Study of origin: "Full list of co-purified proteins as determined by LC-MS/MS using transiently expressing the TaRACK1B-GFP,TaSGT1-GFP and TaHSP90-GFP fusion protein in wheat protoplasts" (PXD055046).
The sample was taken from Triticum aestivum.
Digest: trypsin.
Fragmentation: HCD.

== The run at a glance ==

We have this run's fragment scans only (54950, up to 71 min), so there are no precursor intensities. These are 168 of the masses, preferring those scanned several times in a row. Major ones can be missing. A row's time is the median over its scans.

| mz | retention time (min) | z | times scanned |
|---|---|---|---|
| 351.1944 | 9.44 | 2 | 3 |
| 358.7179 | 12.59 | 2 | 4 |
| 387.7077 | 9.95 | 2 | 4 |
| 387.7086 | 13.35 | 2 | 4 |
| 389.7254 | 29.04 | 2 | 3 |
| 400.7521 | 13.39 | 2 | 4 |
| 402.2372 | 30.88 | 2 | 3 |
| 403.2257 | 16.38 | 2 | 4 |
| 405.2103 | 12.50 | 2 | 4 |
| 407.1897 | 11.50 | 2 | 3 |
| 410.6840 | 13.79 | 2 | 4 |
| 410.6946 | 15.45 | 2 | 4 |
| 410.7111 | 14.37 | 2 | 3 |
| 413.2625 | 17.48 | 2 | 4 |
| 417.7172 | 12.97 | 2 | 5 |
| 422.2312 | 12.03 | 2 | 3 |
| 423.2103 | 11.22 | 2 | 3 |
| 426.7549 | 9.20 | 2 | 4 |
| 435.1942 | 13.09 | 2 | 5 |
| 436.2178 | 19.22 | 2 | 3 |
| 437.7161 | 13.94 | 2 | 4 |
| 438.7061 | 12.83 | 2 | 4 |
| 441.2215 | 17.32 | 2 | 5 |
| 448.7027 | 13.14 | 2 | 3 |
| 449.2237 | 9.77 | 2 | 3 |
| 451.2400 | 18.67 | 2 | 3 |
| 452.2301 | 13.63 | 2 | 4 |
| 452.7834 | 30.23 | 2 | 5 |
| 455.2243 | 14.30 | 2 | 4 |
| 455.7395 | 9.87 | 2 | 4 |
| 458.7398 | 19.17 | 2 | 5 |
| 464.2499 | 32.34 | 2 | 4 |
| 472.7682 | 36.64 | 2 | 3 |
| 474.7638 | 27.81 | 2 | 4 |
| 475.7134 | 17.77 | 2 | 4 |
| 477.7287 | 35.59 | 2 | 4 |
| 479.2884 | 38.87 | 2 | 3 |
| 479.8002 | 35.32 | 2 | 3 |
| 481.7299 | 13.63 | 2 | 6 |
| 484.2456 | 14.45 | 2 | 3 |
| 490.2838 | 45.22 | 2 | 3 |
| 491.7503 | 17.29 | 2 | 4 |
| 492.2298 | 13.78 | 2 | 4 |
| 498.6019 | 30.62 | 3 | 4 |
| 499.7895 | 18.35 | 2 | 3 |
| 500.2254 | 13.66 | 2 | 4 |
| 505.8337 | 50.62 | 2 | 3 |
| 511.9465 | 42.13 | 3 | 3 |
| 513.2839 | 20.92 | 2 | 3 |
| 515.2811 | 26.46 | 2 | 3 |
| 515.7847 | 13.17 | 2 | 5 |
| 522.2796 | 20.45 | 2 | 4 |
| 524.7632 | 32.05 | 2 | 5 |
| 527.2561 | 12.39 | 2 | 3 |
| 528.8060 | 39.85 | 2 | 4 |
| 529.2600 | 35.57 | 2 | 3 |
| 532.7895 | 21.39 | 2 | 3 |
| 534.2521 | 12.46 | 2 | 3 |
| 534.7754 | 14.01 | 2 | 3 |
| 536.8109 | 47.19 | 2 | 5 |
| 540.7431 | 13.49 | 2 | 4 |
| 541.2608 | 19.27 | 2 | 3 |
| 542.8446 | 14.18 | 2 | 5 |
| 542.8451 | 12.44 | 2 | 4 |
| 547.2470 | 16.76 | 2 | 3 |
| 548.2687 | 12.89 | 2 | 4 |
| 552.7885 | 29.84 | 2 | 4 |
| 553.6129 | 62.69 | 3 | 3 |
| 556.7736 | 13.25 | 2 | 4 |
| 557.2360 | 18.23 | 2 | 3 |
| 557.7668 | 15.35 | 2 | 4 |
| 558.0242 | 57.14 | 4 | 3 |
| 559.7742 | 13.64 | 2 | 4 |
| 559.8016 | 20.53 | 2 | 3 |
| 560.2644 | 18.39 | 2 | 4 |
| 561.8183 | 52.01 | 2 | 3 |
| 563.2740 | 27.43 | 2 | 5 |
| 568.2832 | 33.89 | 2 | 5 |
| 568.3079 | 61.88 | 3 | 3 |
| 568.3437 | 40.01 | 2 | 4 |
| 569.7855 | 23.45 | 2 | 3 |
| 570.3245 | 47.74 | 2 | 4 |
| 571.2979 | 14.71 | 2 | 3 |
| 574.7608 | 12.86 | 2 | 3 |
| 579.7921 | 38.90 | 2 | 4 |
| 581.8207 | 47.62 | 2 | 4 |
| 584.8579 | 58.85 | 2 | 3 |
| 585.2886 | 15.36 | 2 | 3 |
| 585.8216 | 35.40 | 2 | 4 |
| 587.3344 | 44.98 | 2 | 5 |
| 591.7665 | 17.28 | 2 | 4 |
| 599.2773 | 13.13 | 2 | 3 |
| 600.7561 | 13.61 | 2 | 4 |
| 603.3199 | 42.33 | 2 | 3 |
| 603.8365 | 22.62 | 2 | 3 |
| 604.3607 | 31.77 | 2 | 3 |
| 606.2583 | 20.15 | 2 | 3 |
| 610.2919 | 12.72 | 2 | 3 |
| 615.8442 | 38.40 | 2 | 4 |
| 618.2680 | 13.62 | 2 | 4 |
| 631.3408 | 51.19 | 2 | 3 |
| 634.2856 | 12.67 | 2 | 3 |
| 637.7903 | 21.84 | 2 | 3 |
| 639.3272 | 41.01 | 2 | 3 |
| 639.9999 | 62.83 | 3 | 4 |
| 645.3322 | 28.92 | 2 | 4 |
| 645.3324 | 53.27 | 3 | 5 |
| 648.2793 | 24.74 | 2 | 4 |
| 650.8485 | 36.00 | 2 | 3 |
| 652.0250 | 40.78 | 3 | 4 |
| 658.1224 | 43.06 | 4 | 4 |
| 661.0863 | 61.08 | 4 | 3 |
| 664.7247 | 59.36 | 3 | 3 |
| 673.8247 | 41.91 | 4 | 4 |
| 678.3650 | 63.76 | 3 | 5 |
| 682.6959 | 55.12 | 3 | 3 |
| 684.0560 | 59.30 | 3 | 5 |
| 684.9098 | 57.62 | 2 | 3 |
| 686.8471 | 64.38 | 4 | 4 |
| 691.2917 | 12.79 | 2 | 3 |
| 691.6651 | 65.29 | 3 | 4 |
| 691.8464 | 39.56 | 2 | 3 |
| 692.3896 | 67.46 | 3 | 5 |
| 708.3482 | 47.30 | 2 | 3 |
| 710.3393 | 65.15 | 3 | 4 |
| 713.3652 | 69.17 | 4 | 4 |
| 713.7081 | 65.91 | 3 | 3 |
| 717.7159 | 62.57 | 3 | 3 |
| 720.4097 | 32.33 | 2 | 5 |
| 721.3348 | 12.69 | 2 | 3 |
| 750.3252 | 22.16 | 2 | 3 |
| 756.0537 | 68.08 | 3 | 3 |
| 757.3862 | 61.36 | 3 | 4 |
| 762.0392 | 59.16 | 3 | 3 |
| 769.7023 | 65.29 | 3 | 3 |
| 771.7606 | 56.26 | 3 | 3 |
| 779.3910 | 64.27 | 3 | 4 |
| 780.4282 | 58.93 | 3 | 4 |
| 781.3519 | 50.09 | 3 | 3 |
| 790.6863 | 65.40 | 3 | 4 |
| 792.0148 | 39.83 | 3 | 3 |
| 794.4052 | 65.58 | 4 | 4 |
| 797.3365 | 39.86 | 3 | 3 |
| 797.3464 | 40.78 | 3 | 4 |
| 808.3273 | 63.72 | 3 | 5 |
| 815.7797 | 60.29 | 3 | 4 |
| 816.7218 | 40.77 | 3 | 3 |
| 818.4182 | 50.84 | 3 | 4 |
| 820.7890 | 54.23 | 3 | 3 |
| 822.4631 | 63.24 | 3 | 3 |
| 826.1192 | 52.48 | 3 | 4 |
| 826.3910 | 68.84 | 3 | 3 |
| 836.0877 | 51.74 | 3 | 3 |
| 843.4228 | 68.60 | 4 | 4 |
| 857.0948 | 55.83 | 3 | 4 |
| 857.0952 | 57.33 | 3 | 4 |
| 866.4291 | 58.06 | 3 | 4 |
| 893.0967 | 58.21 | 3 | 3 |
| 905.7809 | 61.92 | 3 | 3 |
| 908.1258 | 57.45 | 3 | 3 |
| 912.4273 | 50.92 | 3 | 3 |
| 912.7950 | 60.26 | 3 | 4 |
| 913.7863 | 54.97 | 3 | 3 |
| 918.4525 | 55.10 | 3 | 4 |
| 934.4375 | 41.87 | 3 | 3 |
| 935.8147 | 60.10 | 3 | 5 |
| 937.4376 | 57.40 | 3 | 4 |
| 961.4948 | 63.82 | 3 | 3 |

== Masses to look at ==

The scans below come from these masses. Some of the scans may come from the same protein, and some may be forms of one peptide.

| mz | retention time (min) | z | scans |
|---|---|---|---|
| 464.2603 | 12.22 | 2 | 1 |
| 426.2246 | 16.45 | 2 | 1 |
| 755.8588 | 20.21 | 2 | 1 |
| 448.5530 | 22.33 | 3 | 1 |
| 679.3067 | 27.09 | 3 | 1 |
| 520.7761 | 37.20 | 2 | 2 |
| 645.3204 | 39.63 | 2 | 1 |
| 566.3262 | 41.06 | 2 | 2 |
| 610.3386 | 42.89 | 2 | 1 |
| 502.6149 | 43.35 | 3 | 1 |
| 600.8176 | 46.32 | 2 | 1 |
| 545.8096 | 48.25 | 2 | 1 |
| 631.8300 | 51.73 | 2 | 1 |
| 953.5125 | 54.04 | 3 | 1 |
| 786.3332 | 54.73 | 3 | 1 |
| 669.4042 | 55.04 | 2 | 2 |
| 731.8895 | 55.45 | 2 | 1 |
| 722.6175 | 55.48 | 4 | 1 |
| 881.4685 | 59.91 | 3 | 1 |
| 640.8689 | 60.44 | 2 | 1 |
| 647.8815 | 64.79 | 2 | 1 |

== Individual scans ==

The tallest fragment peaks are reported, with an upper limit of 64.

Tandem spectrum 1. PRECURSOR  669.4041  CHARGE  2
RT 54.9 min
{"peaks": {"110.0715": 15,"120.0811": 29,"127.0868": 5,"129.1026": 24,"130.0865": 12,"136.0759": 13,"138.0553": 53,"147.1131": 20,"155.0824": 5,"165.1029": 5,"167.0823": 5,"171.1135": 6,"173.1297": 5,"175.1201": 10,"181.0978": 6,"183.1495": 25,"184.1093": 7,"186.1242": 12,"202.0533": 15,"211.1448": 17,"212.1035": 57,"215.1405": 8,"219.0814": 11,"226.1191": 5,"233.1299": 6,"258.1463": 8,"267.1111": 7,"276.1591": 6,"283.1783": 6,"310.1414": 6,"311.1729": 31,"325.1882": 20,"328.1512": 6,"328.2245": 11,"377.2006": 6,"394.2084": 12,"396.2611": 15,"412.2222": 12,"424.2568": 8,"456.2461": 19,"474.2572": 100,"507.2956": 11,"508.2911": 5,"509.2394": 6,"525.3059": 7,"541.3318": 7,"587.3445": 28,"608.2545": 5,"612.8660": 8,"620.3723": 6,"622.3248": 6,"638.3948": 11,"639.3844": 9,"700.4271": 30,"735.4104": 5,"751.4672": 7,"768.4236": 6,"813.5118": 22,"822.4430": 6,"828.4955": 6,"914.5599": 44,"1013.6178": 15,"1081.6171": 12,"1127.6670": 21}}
Annotated peaks: 147.1131 = y1 +K; 276.1591 = y2 +E; 377.2006 = y3 +T; 474.2572 = y4 +P; 587.3445 = y5 +L; 700.4271 = y6 +L; 813.5118 = y7 +I; 914.5599 = y8 +T; 1013.6178 = y9 +V; 1127.6670 = y10 +N; 612.8660 = y11²⁺ +P; 211.1448 = b2 +LP; 325.1882 = b3 +N; 424.2568 = b4 +V; 525.3059 = b5 +T; 638.3948 = b6 +I; 751.4672 = b7 +L; 129.1026 = y1-H2O; 130.0865 = y1-NH3; 258.1463 = y2-H2O; 456.2461 = y4-H2O; 507.2956 = b5-H2O; 620.3723 = b6-H2O; 183.1495 = a2; 396.2611 = a4; 184.1093 = internal PN-CO; 212.1035 = internal PN; 215.1405 = internal TI; 310.1414 = internal PTE-H2O; 311.1729 = internal PNV; 328.1512 = internal PTE; 328.2245 = internal TIL; 412.2222 = internal PNVT
Sequence: LPNVTILLPTEK (0.99)
Source protein: PROP1-like PPR domain-containing protein (A0A3B5YUL9)

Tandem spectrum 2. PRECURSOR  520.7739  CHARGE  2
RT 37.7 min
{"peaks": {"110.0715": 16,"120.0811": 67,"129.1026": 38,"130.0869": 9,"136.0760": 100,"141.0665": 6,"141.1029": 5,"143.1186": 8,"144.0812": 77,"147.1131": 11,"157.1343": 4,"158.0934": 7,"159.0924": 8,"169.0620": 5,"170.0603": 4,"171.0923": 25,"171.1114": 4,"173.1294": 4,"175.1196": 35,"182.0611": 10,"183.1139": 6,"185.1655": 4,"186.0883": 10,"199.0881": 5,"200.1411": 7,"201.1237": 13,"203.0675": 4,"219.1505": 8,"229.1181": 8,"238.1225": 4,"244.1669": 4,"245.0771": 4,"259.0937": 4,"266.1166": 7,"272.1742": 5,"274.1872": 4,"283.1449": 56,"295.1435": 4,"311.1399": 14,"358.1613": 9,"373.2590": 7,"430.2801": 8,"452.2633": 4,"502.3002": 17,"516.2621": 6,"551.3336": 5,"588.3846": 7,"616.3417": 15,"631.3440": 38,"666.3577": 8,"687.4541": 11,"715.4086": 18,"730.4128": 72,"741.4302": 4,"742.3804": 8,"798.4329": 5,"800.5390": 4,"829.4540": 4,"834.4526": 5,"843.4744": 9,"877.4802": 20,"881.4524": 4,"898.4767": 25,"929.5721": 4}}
Annotated peaks: 175.1196 = y1 +R; 274.1872 = y2 +V; 373.2590 = y3 +V; 502.3002 = y4 +E; 631.3440 = y5 +E; 730.4128 = y6 +V; 877.4802 = y7 +F; 311.1399 = b2 +YF; 158.0934 = y1-NH3; 283.1449 = a2; 201.1237 = internal VE-CO; 229.1181 = internal VE; 259.0937 = internal EE; 358.1613 = internal VEE; 120.0811 = imm. F; 136.0760 = imm. Y
Sequence: YFVEEVVR (0.99)
Source protein: Sucrose-phosphate synthase (CFC21_056854, A0A9R1KBJ8)

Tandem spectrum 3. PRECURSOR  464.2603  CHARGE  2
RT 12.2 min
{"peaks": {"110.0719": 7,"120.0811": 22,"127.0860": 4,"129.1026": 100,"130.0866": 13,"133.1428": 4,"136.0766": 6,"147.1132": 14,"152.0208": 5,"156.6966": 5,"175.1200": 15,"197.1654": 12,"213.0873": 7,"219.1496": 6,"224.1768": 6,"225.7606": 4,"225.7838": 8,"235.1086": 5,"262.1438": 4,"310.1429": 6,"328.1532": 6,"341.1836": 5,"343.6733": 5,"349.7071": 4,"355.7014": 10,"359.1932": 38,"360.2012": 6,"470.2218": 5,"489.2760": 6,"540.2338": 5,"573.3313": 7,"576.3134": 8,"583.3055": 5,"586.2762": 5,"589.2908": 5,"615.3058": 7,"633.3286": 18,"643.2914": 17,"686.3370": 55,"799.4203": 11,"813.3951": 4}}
Annotated peaks: 147.1132 = y1 +K; 262.1438 = y2 +D; 359.1932 = y3 +P; 589.2908 = y5 +TE; 686.3370 = y6 +P; 343.6733 = y6²⁺; 799.4203 = y7 +L; 129.1026 = y1-H2O; 130.0866 = y1-NH3; 341.1836 = y3-H2O; 470.2218 = y4-H2O; 224.1768 = b2-H2O; 310.1429 = internal PTE-H2O; 328.1532 = internal PTE; 540.2338 = internal PTEPD
Sequence: KLPTEPDK (0.98)
Source protein: Dynamin-related protein 1C (LOC123095883, W5ERE6)

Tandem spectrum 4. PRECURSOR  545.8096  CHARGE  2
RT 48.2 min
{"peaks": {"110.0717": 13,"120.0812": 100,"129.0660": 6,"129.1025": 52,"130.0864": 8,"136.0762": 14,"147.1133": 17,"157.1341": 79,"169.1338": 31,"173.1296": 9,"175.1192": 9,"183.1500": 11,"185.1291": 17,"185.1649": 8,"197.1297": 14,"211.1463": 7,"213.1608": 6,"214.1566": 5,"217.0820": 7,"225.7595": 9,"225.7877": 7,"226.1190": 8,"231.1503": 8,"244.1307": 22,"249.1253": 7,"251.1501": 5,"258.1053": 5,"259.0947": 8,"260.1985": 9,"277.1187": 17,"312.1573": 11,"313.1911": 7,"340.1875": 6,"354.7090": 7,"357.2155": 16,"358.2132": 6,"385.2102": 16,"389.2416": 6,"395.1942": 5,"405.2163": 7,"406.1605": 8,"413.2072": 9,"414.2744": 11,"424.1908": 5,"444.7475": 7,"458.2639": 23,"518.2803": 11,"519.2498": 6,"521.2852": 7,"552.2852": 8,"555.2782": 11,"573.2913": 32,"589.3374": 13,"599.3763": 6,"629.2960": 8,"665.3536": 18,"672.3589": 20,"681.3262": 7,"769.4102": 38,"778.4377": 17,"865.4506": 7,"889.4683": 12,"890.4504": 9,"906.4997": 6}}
Annotated peaks: 147.1133 = y1 +K; 260.1985 = y2 +I; 389.2416 = y3 +E; 518.2803 = y4 +E; 665.3536 = y5 +F; 778.4377 = y6 +L; 906.4997 = y7 +Q; 185.1291 = b2 +AL; 313.1911 = b3 +Q; 129.1025 = y1-H2O; 130.0864 = y1-NH3; 889.4683 = y7-NH3; 444.7475 = y7-H2O²⁺; 157.1341 = a2; 406.1605 = internal FEE; 519.2498 = internal LFEE; 120.0812 = imm. F
Sequence: ALQLFEEIK (0.99)
Source protein: PROP1-like PPR domain-containing protein (A0A3B5YUL9)

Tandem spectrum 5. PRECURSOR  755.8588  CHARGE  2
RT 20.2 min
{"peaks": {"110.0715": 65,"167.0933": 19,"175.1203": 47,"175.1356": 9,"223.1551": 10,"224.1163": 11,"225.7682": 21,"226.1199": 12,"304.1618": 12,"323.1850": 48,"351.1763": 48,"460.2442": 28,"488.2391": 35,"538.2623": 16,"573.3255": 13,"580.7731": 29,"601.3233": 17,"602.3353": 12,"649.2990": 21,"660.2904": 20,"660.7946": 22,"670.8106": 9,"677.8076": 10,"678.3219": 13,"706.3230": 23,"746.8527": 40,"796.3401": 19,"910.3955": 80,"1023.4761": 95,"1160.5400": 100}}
Annotated peaks: 175.1203 = y1 +R; 304.1618 = y2 +E; 538.2623 = y4 +FS; 796.3401 = y6 +EE; 910.3955 = y7 +N; 1023.4761 = y8 +L; 1160.5400 = y9 +H; 580.7731 = y9²⁺; 649.2990 = y10²⁺ +H; 677.8076 = y11²⁺ +G; 706.3230 = y12²⁺ +G; 351.1763 = b4; 488.2391 = b5 +H; 601.3233 = b6 +L; 660.2904 = b12-NH3²⁺; 323.1850 = a4; 460.2442 = a5; 573.3255 = a6; 746.8527 = p-H2O²⁺; 110.0715 = imm. H; 660.7946 = b12-NH3²⁺+i
Sequence: VGGHHLNEEFSER (0.99)
Source protein: Histone deacetylase complex subunit SAP18 (CFC21_086674, A0A9R1IET5)

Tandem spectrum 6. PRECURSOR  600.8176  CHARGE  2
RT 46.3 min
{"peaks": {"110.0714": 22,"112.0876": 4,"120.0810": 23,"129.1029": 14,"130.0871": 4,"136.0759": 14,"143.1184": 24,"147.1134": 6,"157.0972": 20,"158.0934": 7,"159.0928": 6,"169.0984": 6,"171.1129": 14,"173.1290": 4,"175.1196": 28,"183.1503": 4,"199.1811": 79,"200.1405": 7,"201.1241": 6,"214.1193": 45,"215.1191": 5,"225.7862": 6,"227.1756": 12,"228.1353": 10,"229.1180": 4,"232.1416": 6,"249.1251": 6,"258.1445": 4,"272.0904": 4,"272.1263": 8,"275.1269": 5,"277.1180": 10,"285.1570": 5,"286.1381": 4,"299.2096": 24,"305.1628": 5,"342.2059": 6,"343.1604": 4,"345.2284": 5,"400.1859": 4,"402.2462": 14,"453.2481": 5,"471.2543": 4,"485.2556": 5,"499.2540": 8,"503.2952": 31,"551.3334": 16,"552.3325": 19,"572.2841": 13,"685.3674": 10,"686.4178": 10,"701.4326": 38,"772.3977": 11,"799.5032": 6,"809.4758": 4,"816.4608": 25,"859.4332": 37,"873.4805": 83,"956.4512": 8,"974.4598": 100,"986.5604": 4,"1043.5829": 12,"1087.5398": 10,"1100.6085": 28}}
Annotated peaks: 175.1196 = y1 +R; 485.2556 = y3 +YF; 572.2841 = y4 +S; 685.3674 = y5 +L; 772.3977 = y6 +S; 859.4332 = y7 +S; 974.4598 = y8 +D; 1087.5398 = y9 +I; 227.1756 = b2 +LI; 342.2059 = b3 +D; 158.0934 = y1-NH3; 305.1628 = y2-NH3; 956.4512 = y8-H2O; 199.1811 = a2; 112.0876 = imm. R-NH3; 120.0810 = imm. F; 136.0759 = imm. Y
Sequence: LIDSSLSYFR (0.99)
Source protein: Dynamin-related protein 1C (LOC123095883, W5ERE6)

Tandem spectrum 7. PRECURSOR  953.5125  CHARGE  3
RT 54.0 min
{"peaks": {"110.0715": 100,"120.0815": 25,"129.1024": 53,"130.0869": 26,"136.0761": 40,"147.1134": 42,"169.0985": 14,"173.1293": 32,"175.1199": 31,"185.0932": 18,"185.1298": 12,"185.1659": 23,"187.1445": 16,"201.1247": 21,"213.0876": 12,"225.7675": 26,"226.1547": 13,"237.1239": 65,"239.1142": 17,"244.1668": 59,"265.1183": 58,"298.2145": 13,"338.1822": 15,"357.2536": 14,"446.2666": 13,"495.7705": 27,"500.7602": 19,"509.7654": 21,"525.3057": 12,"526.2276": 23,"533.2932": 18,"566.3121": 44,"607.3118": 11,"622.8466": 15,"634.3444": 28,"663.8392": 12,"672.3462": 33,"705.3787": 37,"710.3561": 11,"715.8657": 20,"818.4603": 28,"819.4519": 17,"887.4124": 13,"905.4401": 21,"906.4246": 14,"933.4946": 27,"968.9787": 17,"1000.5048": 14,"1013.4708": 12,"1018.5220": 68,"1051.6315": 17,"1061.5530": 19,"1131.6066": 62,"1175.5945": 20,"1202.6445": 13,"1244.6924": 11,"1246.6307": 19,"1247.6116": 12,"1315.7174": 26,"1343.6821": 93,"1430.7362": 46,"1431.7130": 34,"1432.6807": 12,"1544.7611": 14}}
Annotated peaks: 147.1134 = y1 +K; 446.2666 = y4 +DAI; 533.2932 = y5 +S; 634.3444 = y6 +T; 705.3787 = y7 +A; 818.4603 = y8 +I; 933.4946 = y9 +D; 1061.5530 = y10 +Q; 1175.5945 = y11 +N; 1246.6307 = y12 +A; 1343.6821 = y13 +P; 672.3462 = y13²⁺; 715.8657 = y14²⁺ +S; 265.1183 = b2 +TY; 607.3118 = b5 +VDK; 905.4401 = b8 +PNS; 1018.5220 = b9 +I; 509.7654 = b9²⁺; 1131.6066 = b10 +I; 566.3121 = b10²⁺; 1244.6924 = b11 +L; 622.8466 = b11²⁺; 1315.7174 = b12 +A; 129.1024 = y1-H2O; 130.0869 = y1-NH3; 663.8392 = y13-NH3²⁺; 1000.5048 = b9-H2O; 500.7602 = b9-H2O²⁺; 237.1239 = a2; 169.0985 = internal PA; 173.1293 = internal SI-CO; 185.0932 = internal SP; 185.1298 = internal LA; 201.1247 = internal SI; 226.1547 = internal KP; 298.2145 = internal ILA; 525.3057 = internal PNSII; 526.2276 = internal PANQD; 136.0761 = imm. Y
Sequence: TYVDKPNSIILAISPANQDIATSDAIK (0.99)
Source protein: Dynamin-related protein 1C (LOC123095883, W5ERE6)

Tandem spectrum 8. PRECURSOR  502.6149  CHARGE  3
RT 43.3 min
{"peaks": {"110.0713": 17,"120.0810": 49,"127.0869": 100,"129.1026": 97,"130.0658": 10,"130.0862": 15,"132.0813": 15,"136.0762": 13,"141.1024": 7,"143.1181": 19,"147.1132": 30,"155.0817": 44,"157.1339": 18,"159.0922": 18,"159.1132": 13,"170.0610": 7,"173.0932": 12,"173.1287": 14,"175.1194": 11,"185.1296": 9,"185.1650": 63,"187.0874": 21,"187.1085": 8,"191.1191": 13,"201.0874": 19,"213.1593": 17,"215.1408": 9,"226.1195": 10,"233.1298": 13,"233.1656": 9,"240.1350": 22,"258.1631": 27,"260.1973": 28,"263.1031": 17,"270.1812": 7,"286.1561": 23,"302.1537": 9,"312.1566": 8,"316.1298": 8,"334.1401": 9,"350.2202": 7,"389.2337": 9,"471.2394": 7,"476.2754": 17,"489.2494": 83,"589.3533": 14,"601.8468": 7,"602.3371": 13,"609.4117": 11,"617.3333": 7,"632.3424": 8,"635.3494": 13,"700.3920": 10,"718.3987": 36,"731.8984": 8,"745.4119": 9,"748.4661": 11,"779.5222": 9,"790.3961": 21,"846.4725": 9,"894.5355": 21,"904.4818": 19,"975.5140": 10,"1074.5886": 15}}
Annotated peaks: 147.1132 = y1 +K; 260.1973 = y2 +L; 609.4117 = y5 +HLV; 779.5222 = y7 +AV; 894.5355 = y8 +D; 155.0817 = b2 +GP; 226.1195 = b3 +A; 129.1026 = y1-H2O; 130.0862 = y1-NH3; 127.0869 = a2; 350.2202 = internal VHL; 110.0713 = imm. H
Sequence: GPAEASVDAVHLVLK (0.99)
Source protein: Dynamin-related protein 1C (LOC123095883, W5ERE6)

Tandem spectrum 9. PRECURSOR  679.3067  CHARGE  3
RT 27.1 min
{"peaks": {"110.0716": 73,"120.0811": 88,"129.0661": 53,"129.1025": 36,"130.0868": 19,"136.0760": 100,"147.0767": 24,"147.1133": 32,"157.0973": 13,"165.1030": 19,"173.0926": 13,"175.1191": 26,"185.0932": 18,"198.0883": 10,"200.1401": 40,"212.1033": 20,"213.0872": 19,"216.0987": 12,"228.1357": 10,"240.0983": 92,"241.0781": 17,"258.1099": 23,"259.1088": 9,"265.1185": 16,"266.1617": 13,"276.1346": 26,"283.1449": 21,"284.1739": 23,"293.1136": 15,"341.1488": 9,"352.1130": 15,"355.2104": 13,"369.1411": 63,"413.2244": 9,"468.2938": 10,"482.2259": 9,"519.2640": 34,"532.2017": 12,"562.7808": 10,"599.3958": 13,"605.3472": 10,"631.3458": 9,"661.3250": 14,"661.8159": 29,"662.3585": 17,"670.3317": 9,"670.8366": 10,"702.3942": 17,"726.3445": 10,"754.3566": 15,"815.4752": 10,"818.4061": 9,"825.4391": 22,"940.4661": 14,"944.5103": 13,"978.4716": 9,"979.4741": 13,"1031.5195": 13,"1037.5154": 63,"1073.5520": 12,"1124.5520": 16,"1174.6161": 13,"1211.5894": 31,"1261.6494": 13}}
Annotated peaks: 147.1133 = y1 +K; 284.1739 = y2 +H; 355.2104 = y3 +A; 468.2938 = y4 +L; 825.4391 = y7 +YGH; 413.2244 = y7²⁺; 940.4661 = y8 +D; 1037.5154 = y9 +P; 519.2640 = y9²⁺; 1124.5520 = y10 +S; 562.7808 = y10²⁺; 1211.5894 = y11 +S; 670.3317 = y12²⁺ +Q; 258.1099 = b2 +EQ; 129.1025 = y1-H2O; 130.0868 = y1-NH3; 266.1617 = y2-H2O; 661.3250 = y12-H2O²⁺; 661.8159 = y12-NH3²⁺; 240.0983 = b2-H2O; 369.1411 = b3-H2O; 532.2017 = b4-H2O; 157.0973 = internal SP-CO; 185.0932 = internal SP; 198.0883 = internal QS-H2O; 213.0872 = internal PD; 216.0987 = internal QS; 265.1185 = internal EY-CO; 276.1346 = internal FQ; 293.1136 = internal EY; 110.0716 = imm. H; 120.0811 = imm. F; 136.0760 = imm. Y; 670.8366 = y12²⁺+i
Sequence: EQEYFQSSPDYGHLAHK (0.99)
Source protein: Dynamin-related protein 1C (LOC123095883, W5ERE6)

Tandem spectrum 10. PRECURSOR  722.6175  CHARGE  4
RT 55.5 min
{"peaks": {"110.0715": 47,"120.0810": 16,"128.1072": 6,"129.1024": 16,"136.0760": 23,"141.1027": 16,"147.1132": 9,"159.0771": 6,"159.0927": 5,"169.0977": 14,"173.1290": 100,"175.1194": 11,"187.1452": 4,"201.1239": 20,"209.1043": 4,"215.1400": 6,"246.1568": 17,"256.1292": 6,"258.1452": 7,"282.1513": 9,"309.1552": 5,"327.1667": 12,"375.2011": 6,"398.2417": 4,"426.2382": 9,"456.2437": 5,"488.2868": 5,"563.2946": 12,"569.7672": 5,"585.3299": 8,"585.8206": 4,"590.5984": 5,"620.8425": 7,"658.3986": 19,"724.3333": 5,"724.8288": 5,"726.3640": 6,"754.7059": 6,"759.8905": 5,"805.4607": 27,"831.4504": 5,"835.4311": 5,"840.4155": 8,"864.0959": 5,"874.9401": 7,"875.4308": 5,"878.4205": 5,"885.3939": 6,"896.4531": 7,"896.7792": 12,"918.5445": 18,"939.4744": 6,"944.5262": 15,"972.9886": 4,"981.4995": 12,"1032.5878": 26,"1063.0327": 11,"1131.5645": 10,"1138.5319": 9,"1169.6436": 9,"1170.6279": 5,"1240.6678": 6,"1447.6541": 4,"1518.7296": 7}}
Annotated peaks: 175.1194 = y1 +R; 246.1568 = y2 +A; 375.2011 = y3 +E; 488.2868 = y4 +L; 658.3986 = y6 +GL; 805.4607 = y7 +F; 918.5445 = y8 +L; 1032.5878 = y9 +N; 1169.6436 = y10 +H; 585.3299 = y10²⁺; 1240.6678 = y11 +A; 620.8425 = y11²⁺; 759.8905 = y13²⁺ +YD; 874.9401 = y15²⁺ +TE; 981.4995 = y18²⁺ +GGV; 1063.0327 = y19²⁺ +Y; 1131.5645 = y20²⁺ +H; 754.7059 = y20³⁺; 840.4155 = y23³⁺ +SAV; 864.0959 = y24³⁺ +A; 896.4531 = y25³⁺ +P; 201.1239 = b2 +TV; 456.2437 = b5 +PAS; 972.9886 = y18-NH3²⁺; 173.1290 = a2; 141.1027 = internal PA-CO; 159.0771 = internal AS; 169.0977 = internal PA; 209.1043 = internal AH; 256.1292 = internal PAS; 258.1452 = internal SAV; 327.1667 = internal PASA; 426.2382 = internal PASAV; 563.2946 = internal PASAVH; 110.0715 = imm. H; 120.0810 = imm. F; 136.0760 = imm. Y
Sequence: TVPASAVHYGGVTEYDAHNLFGLLEAR (0.99)
Source protein: alpha-glucosidase (LOC123165524, A0A3B6TQ53)

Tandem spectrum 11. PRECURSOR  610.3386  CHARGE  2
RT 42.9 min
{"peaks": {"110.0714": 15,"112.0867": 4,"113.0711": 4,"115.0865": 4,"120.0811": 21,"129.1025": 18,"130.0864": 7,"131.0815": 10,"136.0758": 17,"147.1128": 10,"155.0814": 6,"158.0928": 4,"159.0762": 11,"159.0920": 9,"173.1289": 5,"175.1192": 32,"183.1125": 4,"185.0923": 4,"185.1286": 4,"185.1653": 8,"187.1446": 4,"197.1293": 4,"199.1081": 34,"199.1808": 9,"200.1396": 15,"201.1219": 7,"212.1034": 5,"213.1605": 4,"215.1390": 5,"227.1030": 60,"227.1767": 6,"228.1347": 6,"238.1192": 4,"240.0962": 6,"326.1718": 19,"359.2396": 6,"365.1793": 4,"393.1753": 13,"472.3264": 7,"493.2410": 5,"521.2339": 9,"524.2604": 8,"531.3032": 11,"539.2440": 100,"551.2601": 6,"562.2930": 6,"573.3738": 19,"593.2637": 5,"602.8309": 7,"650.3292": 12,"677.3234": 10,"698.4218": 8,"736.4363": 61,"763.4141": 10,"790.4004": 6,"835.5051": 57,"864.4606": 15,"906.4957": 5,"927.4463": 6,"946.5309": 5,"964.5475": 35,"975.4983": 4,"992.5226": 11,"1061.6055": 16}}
Annotated peaks: 175.1192 = y1 +R; 359.2396 = y3 +AL; 472.3264 = y4 +I; 573.3738 = y5 +T; 736.4363 = y6 +Y; 835.5051 = y7 +V; 964.5475 = y8 +E; 1061.6055 = y9 +P; 531.3032 = y9²⁺; 159.0762 = b2 +GT; 158.0928 = y1-NH3; 946.5309 = y8-H2O; 238.1192 = b3-H2O; 131.0815 = a2; 228.1347 = a3; 326.1718 = internal PEV; 112.0867 = imm. R-NH3; 136.0758 = imm. Y
Sequence: GTPEVYTIALR (0.99)
Source protein: PROP1-like PPR domain-containing protein (A0A3B5YUL9)

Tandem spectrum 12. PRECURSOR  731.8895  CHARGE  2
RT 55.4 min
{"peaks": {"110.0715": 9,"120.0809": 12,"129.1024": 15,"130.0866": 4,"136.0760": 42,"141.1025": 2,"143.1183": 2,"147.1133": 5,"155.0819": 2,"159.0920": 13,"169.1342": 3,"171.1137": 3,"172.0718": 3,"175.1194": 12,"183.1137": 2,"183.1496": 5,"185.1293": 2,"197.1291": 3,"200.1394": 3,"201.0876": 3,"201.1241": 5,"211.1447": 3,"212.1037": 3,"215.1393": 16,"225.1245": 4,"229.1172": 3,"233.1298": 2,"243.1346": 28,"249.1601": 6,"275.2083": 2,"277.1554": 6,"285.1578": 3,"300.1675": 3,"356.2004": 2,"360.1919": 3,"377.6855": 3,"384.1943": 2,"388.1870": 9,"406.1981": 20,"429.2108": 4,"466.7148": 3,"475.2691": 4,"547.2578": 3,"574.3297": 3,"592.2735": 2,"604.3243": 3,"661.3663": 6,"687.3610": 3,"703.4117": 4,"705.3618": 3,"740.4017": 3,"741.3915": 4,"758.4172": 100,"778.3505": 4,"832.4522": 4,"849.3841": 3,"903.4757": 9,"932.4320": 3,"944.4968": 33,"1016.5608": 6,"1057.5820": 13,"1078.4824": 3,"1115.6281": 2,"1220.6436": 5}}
Annotated peaks: 175.1194 = y1 +R; 574.3297 = y6; 661.3663 = y7 +S; 758.4172 = y8 +P; 944.4968 = y9 +W; 1057.5820 = y10 +L; 1220.6436 = y11 +Y; 243.1346 = b2 +EL; 406.1981 = b3 +Y; 705.3618 = b5 +LW; 740.4017 = y8-H2O; 741.3915 = y8-NH3; 225.1245 = b2-H2O; 388.1870 = b3-H2O; 215.1393 = a2; 143.1183 = internal VA-CO; 171.1137 = internal VA; 249.1601 = internal LY-CO; 277.1554 = internal LY; 136.0760 = imm. Y; 159.0920 = imm. W
Sequence: ELYLWPSVAASAR (0.99)
Source protein: alpha-glucosidase (LOC123165524, A0A3B6TQ53)

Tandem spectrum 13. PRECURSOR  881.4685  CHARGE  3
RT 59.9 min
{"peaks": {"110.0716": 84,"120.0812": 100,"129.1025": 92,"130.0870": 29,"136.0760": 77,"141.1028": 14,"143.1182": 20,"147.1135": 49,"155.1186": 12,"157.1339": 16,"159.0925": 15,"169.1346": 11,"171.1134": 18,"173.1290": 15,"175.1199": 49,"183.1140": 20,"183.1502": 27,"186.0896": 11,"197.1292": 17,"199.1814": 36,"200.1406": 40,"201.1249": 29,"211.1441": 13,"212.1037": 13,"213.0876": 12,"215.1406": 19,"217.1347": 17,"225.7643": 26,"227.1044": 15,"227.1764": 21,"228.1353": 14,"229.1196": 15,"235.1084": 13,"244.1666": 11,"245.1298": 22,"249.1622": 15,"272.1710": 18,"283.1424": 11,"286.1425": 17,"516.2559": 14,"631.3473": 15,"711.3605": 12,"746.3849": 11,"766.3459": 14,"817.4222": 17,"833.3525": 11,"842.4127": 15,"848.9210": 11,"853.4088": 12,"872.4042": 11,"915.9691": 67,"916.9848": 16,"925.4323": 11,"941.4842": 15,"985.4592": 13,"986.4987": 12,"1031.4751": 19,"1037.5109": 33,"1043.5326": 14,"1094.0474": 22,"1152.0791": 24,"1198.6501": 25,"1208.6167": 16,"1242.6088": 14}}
Annotated peaks: none made
Sequence: no reliable match

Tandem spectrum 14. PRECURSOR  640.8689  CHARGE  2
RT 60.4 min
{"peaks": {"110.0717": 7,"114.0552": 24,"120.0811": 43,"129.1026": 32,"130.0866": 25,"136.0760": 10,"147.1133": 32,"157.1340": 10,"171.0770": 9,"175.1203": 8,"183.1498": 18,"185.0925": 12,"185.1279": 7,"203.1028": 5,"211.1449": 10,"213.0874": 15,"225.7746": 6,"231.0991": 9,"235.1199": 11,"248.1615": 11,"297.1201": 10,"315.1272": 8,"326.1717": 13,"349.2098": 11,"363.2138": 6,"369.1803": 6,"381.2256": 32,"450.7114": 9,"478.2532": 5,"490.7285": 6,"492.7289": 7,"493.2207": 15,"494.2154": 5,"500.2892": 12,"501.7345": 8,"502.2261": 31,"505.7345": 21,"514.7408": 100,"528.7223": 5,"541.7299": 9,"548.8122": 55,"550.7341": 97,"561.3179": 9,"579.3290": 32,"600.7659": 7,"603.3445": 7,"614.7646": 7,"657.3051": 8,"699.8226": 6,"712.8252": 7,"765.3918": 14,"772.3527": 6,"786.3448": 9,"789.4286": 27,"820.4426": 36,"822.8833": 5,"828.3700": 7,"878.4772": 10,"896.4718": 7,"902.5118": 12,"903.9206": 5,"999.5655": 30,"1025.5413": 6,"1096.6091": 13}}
Annotated peaks: 175.1203 = y1 +R; 603.3445 = y5; 789.4286 = y6 +W; 902.5118 = y7 +I; 999.5655 = y8 +P; 500.2892 = y8²⁺; 1096.6091 = y9 +P; 548.8122 = y9²⁺; 185.1279 = b2 +AL; 157.1340 = a2
Sequence: ALPPIWSEVLR (0.90)
Source protein: Sucrose-phosphate synthase (CFC21_056854, A0A9R1KBJ8)
Apparently also in the isolation window: DPILGVTEAFLADPTPHK (3+), giving 147.1133 = y1; 213.0874 = b2; 326.1717 = b3; 381.2256 = y3; 579.3290 = y5; 765.3918 = y7; 878.4772 = y8; 896.4718 = b9; 1025.5413 = y9

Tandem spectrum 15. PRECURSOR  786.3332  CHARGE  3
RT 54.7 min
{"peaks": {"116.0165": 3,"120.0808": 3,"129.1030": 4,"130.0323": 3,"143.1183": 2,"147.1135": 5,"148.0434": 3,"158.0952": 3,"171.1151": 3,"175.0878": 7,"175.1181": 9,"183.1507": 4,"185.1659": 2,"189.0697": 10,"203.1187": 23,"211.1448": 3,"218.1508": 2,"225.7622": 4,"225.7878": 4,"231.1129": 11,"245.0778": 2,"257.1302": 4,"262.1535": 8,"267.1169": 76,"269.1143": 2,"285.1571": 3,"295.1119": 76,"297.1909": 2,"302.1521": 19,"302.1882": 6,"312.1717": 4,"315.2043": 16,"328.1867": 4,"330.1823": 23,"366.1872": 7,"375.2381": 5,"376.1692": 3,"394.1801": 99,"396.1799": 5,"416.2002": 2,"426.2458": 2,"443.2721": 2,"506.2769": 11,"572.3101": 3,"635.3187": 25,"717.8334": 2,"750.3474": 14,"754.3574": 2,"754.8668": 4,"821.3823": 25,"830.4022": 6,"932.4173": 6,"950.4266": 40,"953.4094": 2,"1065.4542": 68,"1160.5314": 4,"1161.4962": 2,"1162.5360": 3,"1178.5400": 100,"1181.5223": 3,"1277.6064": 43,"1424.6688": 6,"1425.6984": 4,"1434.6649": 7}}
Annotated peaks: 175.1181 = y1 +R; 262.1535 = y2 +S; 375.2381 = y3 +I; 506.2769 = y4 +M; 635.3187 = y5 +Q(deam); 821.3823 = y7 +GE; 950.4266 = y8 +E; 158.0952 = y1-NH3; 932.4173 = y8-H2O
Sequence: TETNSVASNGM(ox)NNAEGEQ(deam)MISR (0.90)
Source protein: FAD synthase (CFC21_040988, A0A9R1FI48)

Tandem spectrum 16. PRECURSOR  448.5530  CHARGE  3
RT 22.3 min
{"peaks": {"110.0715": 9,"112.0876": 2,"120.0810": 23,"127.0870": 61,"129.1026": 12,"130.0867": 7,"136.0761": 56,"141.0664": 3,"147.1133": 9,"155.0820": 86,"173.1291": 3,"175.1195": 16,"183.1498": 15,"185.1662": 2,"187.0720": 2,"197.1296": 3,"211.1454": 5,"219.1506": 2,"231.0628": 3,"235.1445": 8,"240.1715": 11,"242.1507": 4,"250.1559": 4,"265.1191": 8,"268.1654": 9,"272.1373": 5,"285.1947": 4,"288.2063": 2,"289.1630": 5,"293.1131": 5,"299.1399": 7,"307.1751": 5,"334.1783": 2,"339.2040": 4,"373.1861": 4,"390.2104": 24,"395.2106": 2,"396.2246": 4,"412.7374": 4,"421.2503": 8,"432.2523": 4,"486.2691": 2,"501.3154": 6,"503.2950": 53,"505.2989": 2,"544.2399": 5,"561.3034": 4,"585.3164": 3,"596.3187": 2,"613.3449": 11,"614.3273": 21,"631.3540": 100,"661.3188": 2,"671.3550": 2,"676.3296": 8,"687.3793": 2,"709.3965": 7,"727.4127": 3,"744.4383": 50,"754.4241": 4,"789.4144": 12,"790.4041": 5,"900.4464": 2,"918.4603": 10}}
Annotated peaks: 147.1133 = y1 +K; 432.2523 = y3 +ER; 561.3034 = y4 +E; 676.3296 = y5 +D; 789.4144 = y6 +L; 395.2106 = y6²⁺; 918.4603 = y7 +E; 129.1026 = y1-H2O; 130.0867 = y1-NH3; 900.4464 = y7-H2O; 235.1445 = a2; 112.0876 = imm. R-NH3; 136.0761 = imm. Y
Sequence: VYYELDEERK (0.99)

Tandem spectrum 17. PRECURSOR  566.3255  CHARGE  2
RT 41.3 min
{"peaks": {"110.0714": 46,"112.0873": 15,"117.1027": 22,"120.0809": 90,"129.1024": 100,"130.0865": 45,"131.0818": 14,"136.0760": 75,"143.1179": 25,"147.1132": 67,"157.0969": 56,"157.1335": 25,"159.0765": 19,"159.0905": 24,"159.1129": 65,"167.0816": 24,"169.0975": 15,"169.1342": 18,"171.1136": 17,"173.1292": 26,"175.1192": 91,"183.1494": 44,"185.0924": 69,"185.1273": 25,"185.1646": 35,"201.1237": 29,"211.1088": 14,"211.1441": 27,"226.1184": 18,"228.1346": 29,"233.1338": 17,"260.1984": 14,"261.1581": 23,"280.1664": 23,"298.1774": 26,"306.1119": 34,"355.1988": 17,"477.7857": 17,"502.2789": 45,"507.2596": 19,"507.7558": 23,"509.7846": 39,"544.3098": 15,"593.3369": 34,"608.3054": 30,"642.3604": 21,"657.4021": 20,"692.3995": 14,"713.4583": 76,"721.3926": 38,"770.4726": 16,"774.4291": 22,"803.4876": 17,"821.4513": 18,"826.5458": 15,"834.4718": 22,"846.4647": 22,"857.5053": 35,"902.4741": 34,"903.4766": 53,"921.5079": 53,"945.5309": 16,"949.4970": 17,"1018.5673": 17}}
Annotated peaks: 147.1132 = y1 +K; 261.1581 = y2 +N; 608.3054 = y5 +SM(ox)I; 721.3926 = y6 +I; 834.4718 = y7 +I; 921.5079 = y8 +S; 1018.5673 = y9 +P; 509.7846 = y9²⁺; 211.1441 = b2 +IP; 298.1774 = b3 +S; 129.1024 = y1-H2O; 130.0865 = y1-NH3; 544.3098 = y5-CH4SO; 857.5053 = y8-CH4SO; 477.7857 = y9-CH4SO²⁺; 280.1664 = b3-H2O; 183.1494 = a2
Sequence: IPSIISM(ox)INK (0.99)
Source protein: Dynamin-related protein 1C (LOC123095883, W5ERE6)

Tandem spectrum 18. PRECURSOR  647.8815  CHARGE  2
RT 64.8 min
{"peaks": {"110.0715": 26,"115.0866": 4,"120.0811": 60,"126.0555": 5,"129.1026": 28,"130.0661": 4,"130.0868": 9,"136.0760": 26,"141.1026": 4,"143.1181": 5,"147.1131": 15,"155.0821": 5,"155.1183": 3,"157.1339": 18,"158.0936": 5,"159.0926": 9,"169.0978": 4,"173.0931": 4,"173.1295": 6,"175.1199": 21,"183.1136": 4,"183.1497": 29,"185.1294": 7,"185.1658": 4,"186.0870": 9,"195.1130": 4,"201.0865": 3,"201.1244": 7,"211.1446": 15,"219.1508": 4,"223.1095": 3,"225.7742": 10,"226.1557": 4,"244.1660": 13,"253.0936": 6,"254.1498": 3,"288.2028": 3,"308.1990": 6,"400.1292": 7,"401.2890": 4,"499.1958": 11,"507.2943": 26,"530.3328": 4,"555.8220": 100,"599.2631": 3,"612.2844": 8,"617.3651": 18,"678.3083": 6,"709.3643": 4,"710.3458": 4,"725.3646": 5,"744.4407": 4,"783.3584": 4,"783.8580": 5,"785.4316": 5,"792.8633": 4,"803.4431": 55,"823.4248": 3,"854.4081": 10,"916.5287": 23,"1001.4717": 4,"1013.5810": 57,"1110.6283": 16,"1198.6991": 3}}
Annotated peaks: 175.1199 = y1 +R; 288.2028 = y2 +L; 401.2890 = y3 +I; 530.3328 = y4 +E; 617.3651 = y5 +S; 803.4431 = y6 +W; 916.5287 = y7 +I; 1013.5810 = y8 +P; 507.2943 = y8²⁺; 1110.6283 = y9 +P; 555.8220 = y9²⁺; 185.1294 = b2 +AL; 158.0936 = y1-NH3; 785.4316 = y6-H2O; 157.1339 = a2; 183.1497 = internal LP-CO; 195.1130 = internal PP; 211.1446 = internal LP; 308.1990 = internal LPP; 159.0926 = imm. W
Sequence: ALPPIWSEILR (0.99)
Source protein: a variant or close relative of Sucrose-phosphate synthase (CFC21_056854, A0A9R1KBJ8)

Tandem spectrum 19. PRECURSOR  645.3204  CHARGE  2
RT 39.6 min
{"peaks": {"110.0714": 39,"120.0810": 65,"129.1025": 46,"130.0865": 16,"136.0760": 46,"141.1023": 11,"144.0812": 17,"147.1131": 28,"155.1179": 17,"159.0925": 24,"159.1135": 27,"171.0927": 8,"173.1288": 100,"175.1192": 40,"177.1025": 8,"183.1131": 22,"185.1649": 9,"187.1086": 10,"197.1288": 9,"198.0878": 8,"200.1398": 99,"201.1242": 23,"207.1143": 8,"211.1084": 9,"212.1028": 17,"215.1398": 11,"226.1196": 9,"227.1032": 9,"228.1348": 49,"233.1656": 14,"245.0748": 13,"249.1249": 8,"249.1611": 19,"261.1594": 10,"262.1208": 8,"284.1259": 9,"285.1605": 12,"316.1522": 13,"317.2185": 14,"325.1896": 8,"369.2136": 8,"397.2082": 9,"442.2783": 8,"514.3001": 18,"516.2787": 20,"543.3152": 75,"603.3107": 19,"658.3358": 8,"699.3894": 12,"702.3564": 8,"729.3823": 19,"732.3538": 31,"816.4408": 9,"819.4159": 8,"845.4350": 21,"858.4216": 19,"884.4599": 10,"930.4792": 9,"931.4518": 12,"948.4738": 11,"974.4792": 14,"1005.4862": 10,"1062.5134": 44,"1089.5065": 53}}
Annotated peaks: 175.1192 = y1 +R; 603.3107 = y5; 732.3538 = y6 +E; 845.4350 = y7 +I; 974.4792 = y8 +E; 1089.5065 = y9 +D; 201.1242 = b2 +TV; 316.1522 = b3 +D; 183.1131 = b2-H2O; 173.1288 = a2
Sequence: TVDEIEAELDR (0.90)
Source protein: Dynamin-related protein 1C (LOC123095883, W5ERE6)

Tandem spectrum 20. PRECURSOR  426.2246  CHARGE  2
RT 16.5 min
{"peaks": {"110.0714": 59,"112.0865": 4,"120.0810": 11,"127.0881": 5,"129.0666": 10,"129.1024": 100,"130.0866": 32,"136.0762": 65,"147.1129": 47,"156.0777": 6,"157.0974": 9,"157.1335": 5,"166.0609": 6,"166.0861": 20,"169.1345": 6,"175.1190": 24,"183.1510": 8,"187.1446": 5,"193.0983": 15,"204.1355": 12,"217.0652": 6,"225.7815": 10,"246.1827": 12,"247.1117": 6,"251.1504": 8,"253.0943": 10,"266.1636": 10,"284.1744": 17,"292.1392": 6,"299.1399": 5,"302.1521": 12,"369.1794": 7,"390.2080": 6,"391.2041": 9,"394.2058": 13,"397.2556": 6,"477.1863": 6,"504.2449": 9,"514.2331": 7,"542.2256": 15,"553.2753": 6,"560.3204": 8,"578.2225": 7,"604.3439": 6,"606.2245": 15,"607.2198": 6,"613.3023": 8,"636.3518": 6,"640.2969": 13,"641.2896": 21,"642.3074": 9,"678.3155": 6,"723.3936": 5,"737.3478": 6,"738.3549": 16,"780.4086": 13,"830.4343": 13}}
Annotated peaks: 147.1129 = y1 +K; 284.1744 = y2 +H; 397.2556 = y3 +L; 560.3204 = y4 +Y; 723.3936 = y5 +Y; 780.4086 = y6 +G; 129.0666 = b2 +AG; 129.1024 = y1-H2O; 130.0866 = y1-NH3; 266.1636 = y2-H2O; 110.0714 = imm. H; 136.0762 = imm. Y
Sequence: AGYYLHK (0.99)
Source protein: FAD synthase (CFC21_040988, A0A9R1FI48)

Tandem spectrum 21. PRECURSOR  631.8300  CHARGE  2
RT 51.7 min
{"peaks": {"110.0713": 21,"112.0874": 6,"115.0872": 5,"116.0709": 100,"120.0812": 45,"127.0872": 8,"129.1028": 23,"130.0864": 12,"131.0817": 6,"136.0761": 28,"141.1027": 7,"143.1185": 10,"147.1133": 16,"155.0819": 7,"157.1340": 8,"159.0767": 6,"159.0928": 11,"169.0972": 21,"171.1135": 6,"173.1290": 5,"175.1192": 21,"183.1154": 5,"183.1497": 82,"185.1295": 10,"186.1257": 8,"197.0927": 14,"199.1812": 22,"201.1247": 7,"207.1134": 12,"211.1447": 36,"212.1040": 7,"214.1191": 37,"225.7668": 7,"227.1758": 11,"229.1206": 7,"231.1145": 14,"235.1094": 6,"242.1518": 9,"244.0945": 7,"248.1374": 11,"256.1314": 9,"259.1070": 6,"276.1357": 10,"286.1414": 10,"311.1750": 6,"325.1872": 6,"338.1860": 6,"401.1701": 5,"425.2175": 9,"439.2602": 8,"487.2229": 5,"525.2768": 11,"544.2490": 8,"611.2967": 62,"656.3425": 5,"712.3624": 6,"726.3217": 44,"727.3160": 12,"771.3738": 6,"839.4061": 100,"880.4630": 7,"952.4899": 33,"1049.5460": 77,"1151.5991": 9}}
Annotated peaks: 175.1192 = y1 +R; 338.1860 = y2 +Y; 425.2175 = y3 +S; 611.2967 = y4 +W; 726.3217 = y5 +D; 839.4061 = y6 +L; 952.4899 = y7 +I; 1049.5460 = y8 +P; 525.2768 = y8²⁺; 214.1191 = b2 +VN; 311.1750 = b3 +P; 197.0927 = b2-NH3; 186.1257 = a2; 183.1497 = internal PI-CO; 199.1812 = internal IL-CO; 201.1247 = internal LD-CO; 211.1447 = internal PI; 212.1040 = internal NP; 227.1758 = internal IL; 229.1206 = internal LD; 325.1872 = internal NPI; 439.2602 = internal PILD; 112.0874 = imm. R-NH3; 136.0761 = imm. Y; 159.0928 = imm. W
Sequence: VNPILDWSYR (0.99)
Source protein: FAD synthase (CFC21_040988, A0A9R1FI48)

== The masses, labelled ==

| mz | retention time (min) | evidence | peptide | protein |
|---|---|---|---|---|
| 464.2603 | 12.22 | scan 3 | KLPTEPDK | Dynamin-related protein 1C (W5ERE6) |
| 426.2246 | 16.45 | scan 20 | AGYYLHK | FAD synthase (A0A9R1FI48) |
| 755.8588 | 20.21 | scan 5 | VGGHHLNEEFSER | Histone deacetylase complex subunit SAP18 (A0A9R1IET5) |
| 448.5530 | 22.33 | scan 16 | VYYELDEERK | - |
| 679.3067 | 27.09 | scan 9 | EQEYFQSSPDYGHLAHK | Dynamin-related protein 1C (W5ERE6) |
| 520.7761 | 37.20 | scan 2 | YFVEEVVR | Sucrose-phosphate synthase (A0A9R1KBJ8) |
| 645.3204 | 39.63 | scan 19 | TVDEIEAELDR | Dynamin-related protein 1C (W5ERE6) |
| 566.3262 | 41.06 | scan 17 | IPSIISM(ox)INK | Dynamin-related protein 1C (W5ERE6) |
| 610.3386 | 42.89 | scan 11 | GTPEVYTIALR | PROP1-like PPR domain-containing protein (A0A3B5YUL9) |
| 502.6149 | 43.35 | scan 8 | GPAEASVDAVHLVLK | Dynamin-related protein 1C (W5ERE6) |
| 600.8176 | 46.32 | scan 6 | LIDSSLSYFR | Dynamin-related protein 1C (W5ERE6) |
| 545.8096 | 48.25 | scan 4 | ALQLFEEIK | PROP1-like PPR domain-containing protein (A0A3B5YUL9) |
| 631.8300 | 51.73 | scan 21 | VNPILDWSYR | FAD synthase (A0A9R1FI48) |
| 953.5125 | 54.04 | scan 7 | TYVDKPNSIILAISPANQDIATSDAIK | Dynamin-related protein 1C (W5ERE6) |
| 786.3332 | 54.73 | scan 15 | TETNSVASNGM(ox)NNAEGEQ(deam)MISR | FAD synthase (A0A9R1FI48) |
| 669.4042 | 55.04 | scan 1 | LPNVTILLPTEK | PROP1-like PPR domain-containing protein (A0A3B5YUL9) |
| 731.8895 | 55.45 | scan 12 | ELYLWPSVAASAR | alpha-glucosidase (A0A3B6TQ53) |
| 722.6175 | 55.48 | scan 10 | TVPASAVHYGGVTEYDAHNLFGLLEAR | alpha-glucosidase (A0A3B6TQ53) |
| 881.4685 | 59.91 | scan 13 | unlabelled | - |
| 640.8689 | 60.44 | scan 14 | ALPPIWSEVLR | Sucrose-phosphate synthase (A0A9R1KBJ8) |
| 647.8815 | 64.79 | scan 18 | ALPPIWSEILR | a variant or close relative of Sucrose-phosphate synthase (A0A9R1KBJ8) |

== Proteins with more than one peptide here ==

- Scans 1, 4 and 11: 3 peptides of PROP1-like PPR domain-containing protein (A0A3B5YUL9). These scans cover residues 704-714, 795-803 and 1047-1058 of its 1150 residues.
- Scans 2, 14 and 18: 3 peptides of Sucrose-phosphate synthase (CFC21_056854, A0A9R1KBJ8) or of its close relatives.
- Scans 3, 6, 7, 8, 9, 17 and 19: 7 peptides of Dynamin-related protein 1C (LOC123095883, W5ERE6). These scans cover residues 169-195, 262-278, 300-320, 411-435 and 495-502 of its 610 residues.
- Scans 10 and 12: 2 peptides of alpha-glucosidase (LOC123165524, A0A3B6TQ53). These scans cover residues 530-556 and 658-670 of its 933 residues.
- Scans 15, 20 and 21: 3 peptides of FAD synthase (CFC21_040988, A0A9R1FI48). These scans cover residues 105-111, 210-219 and 288-309 of its 555 residues.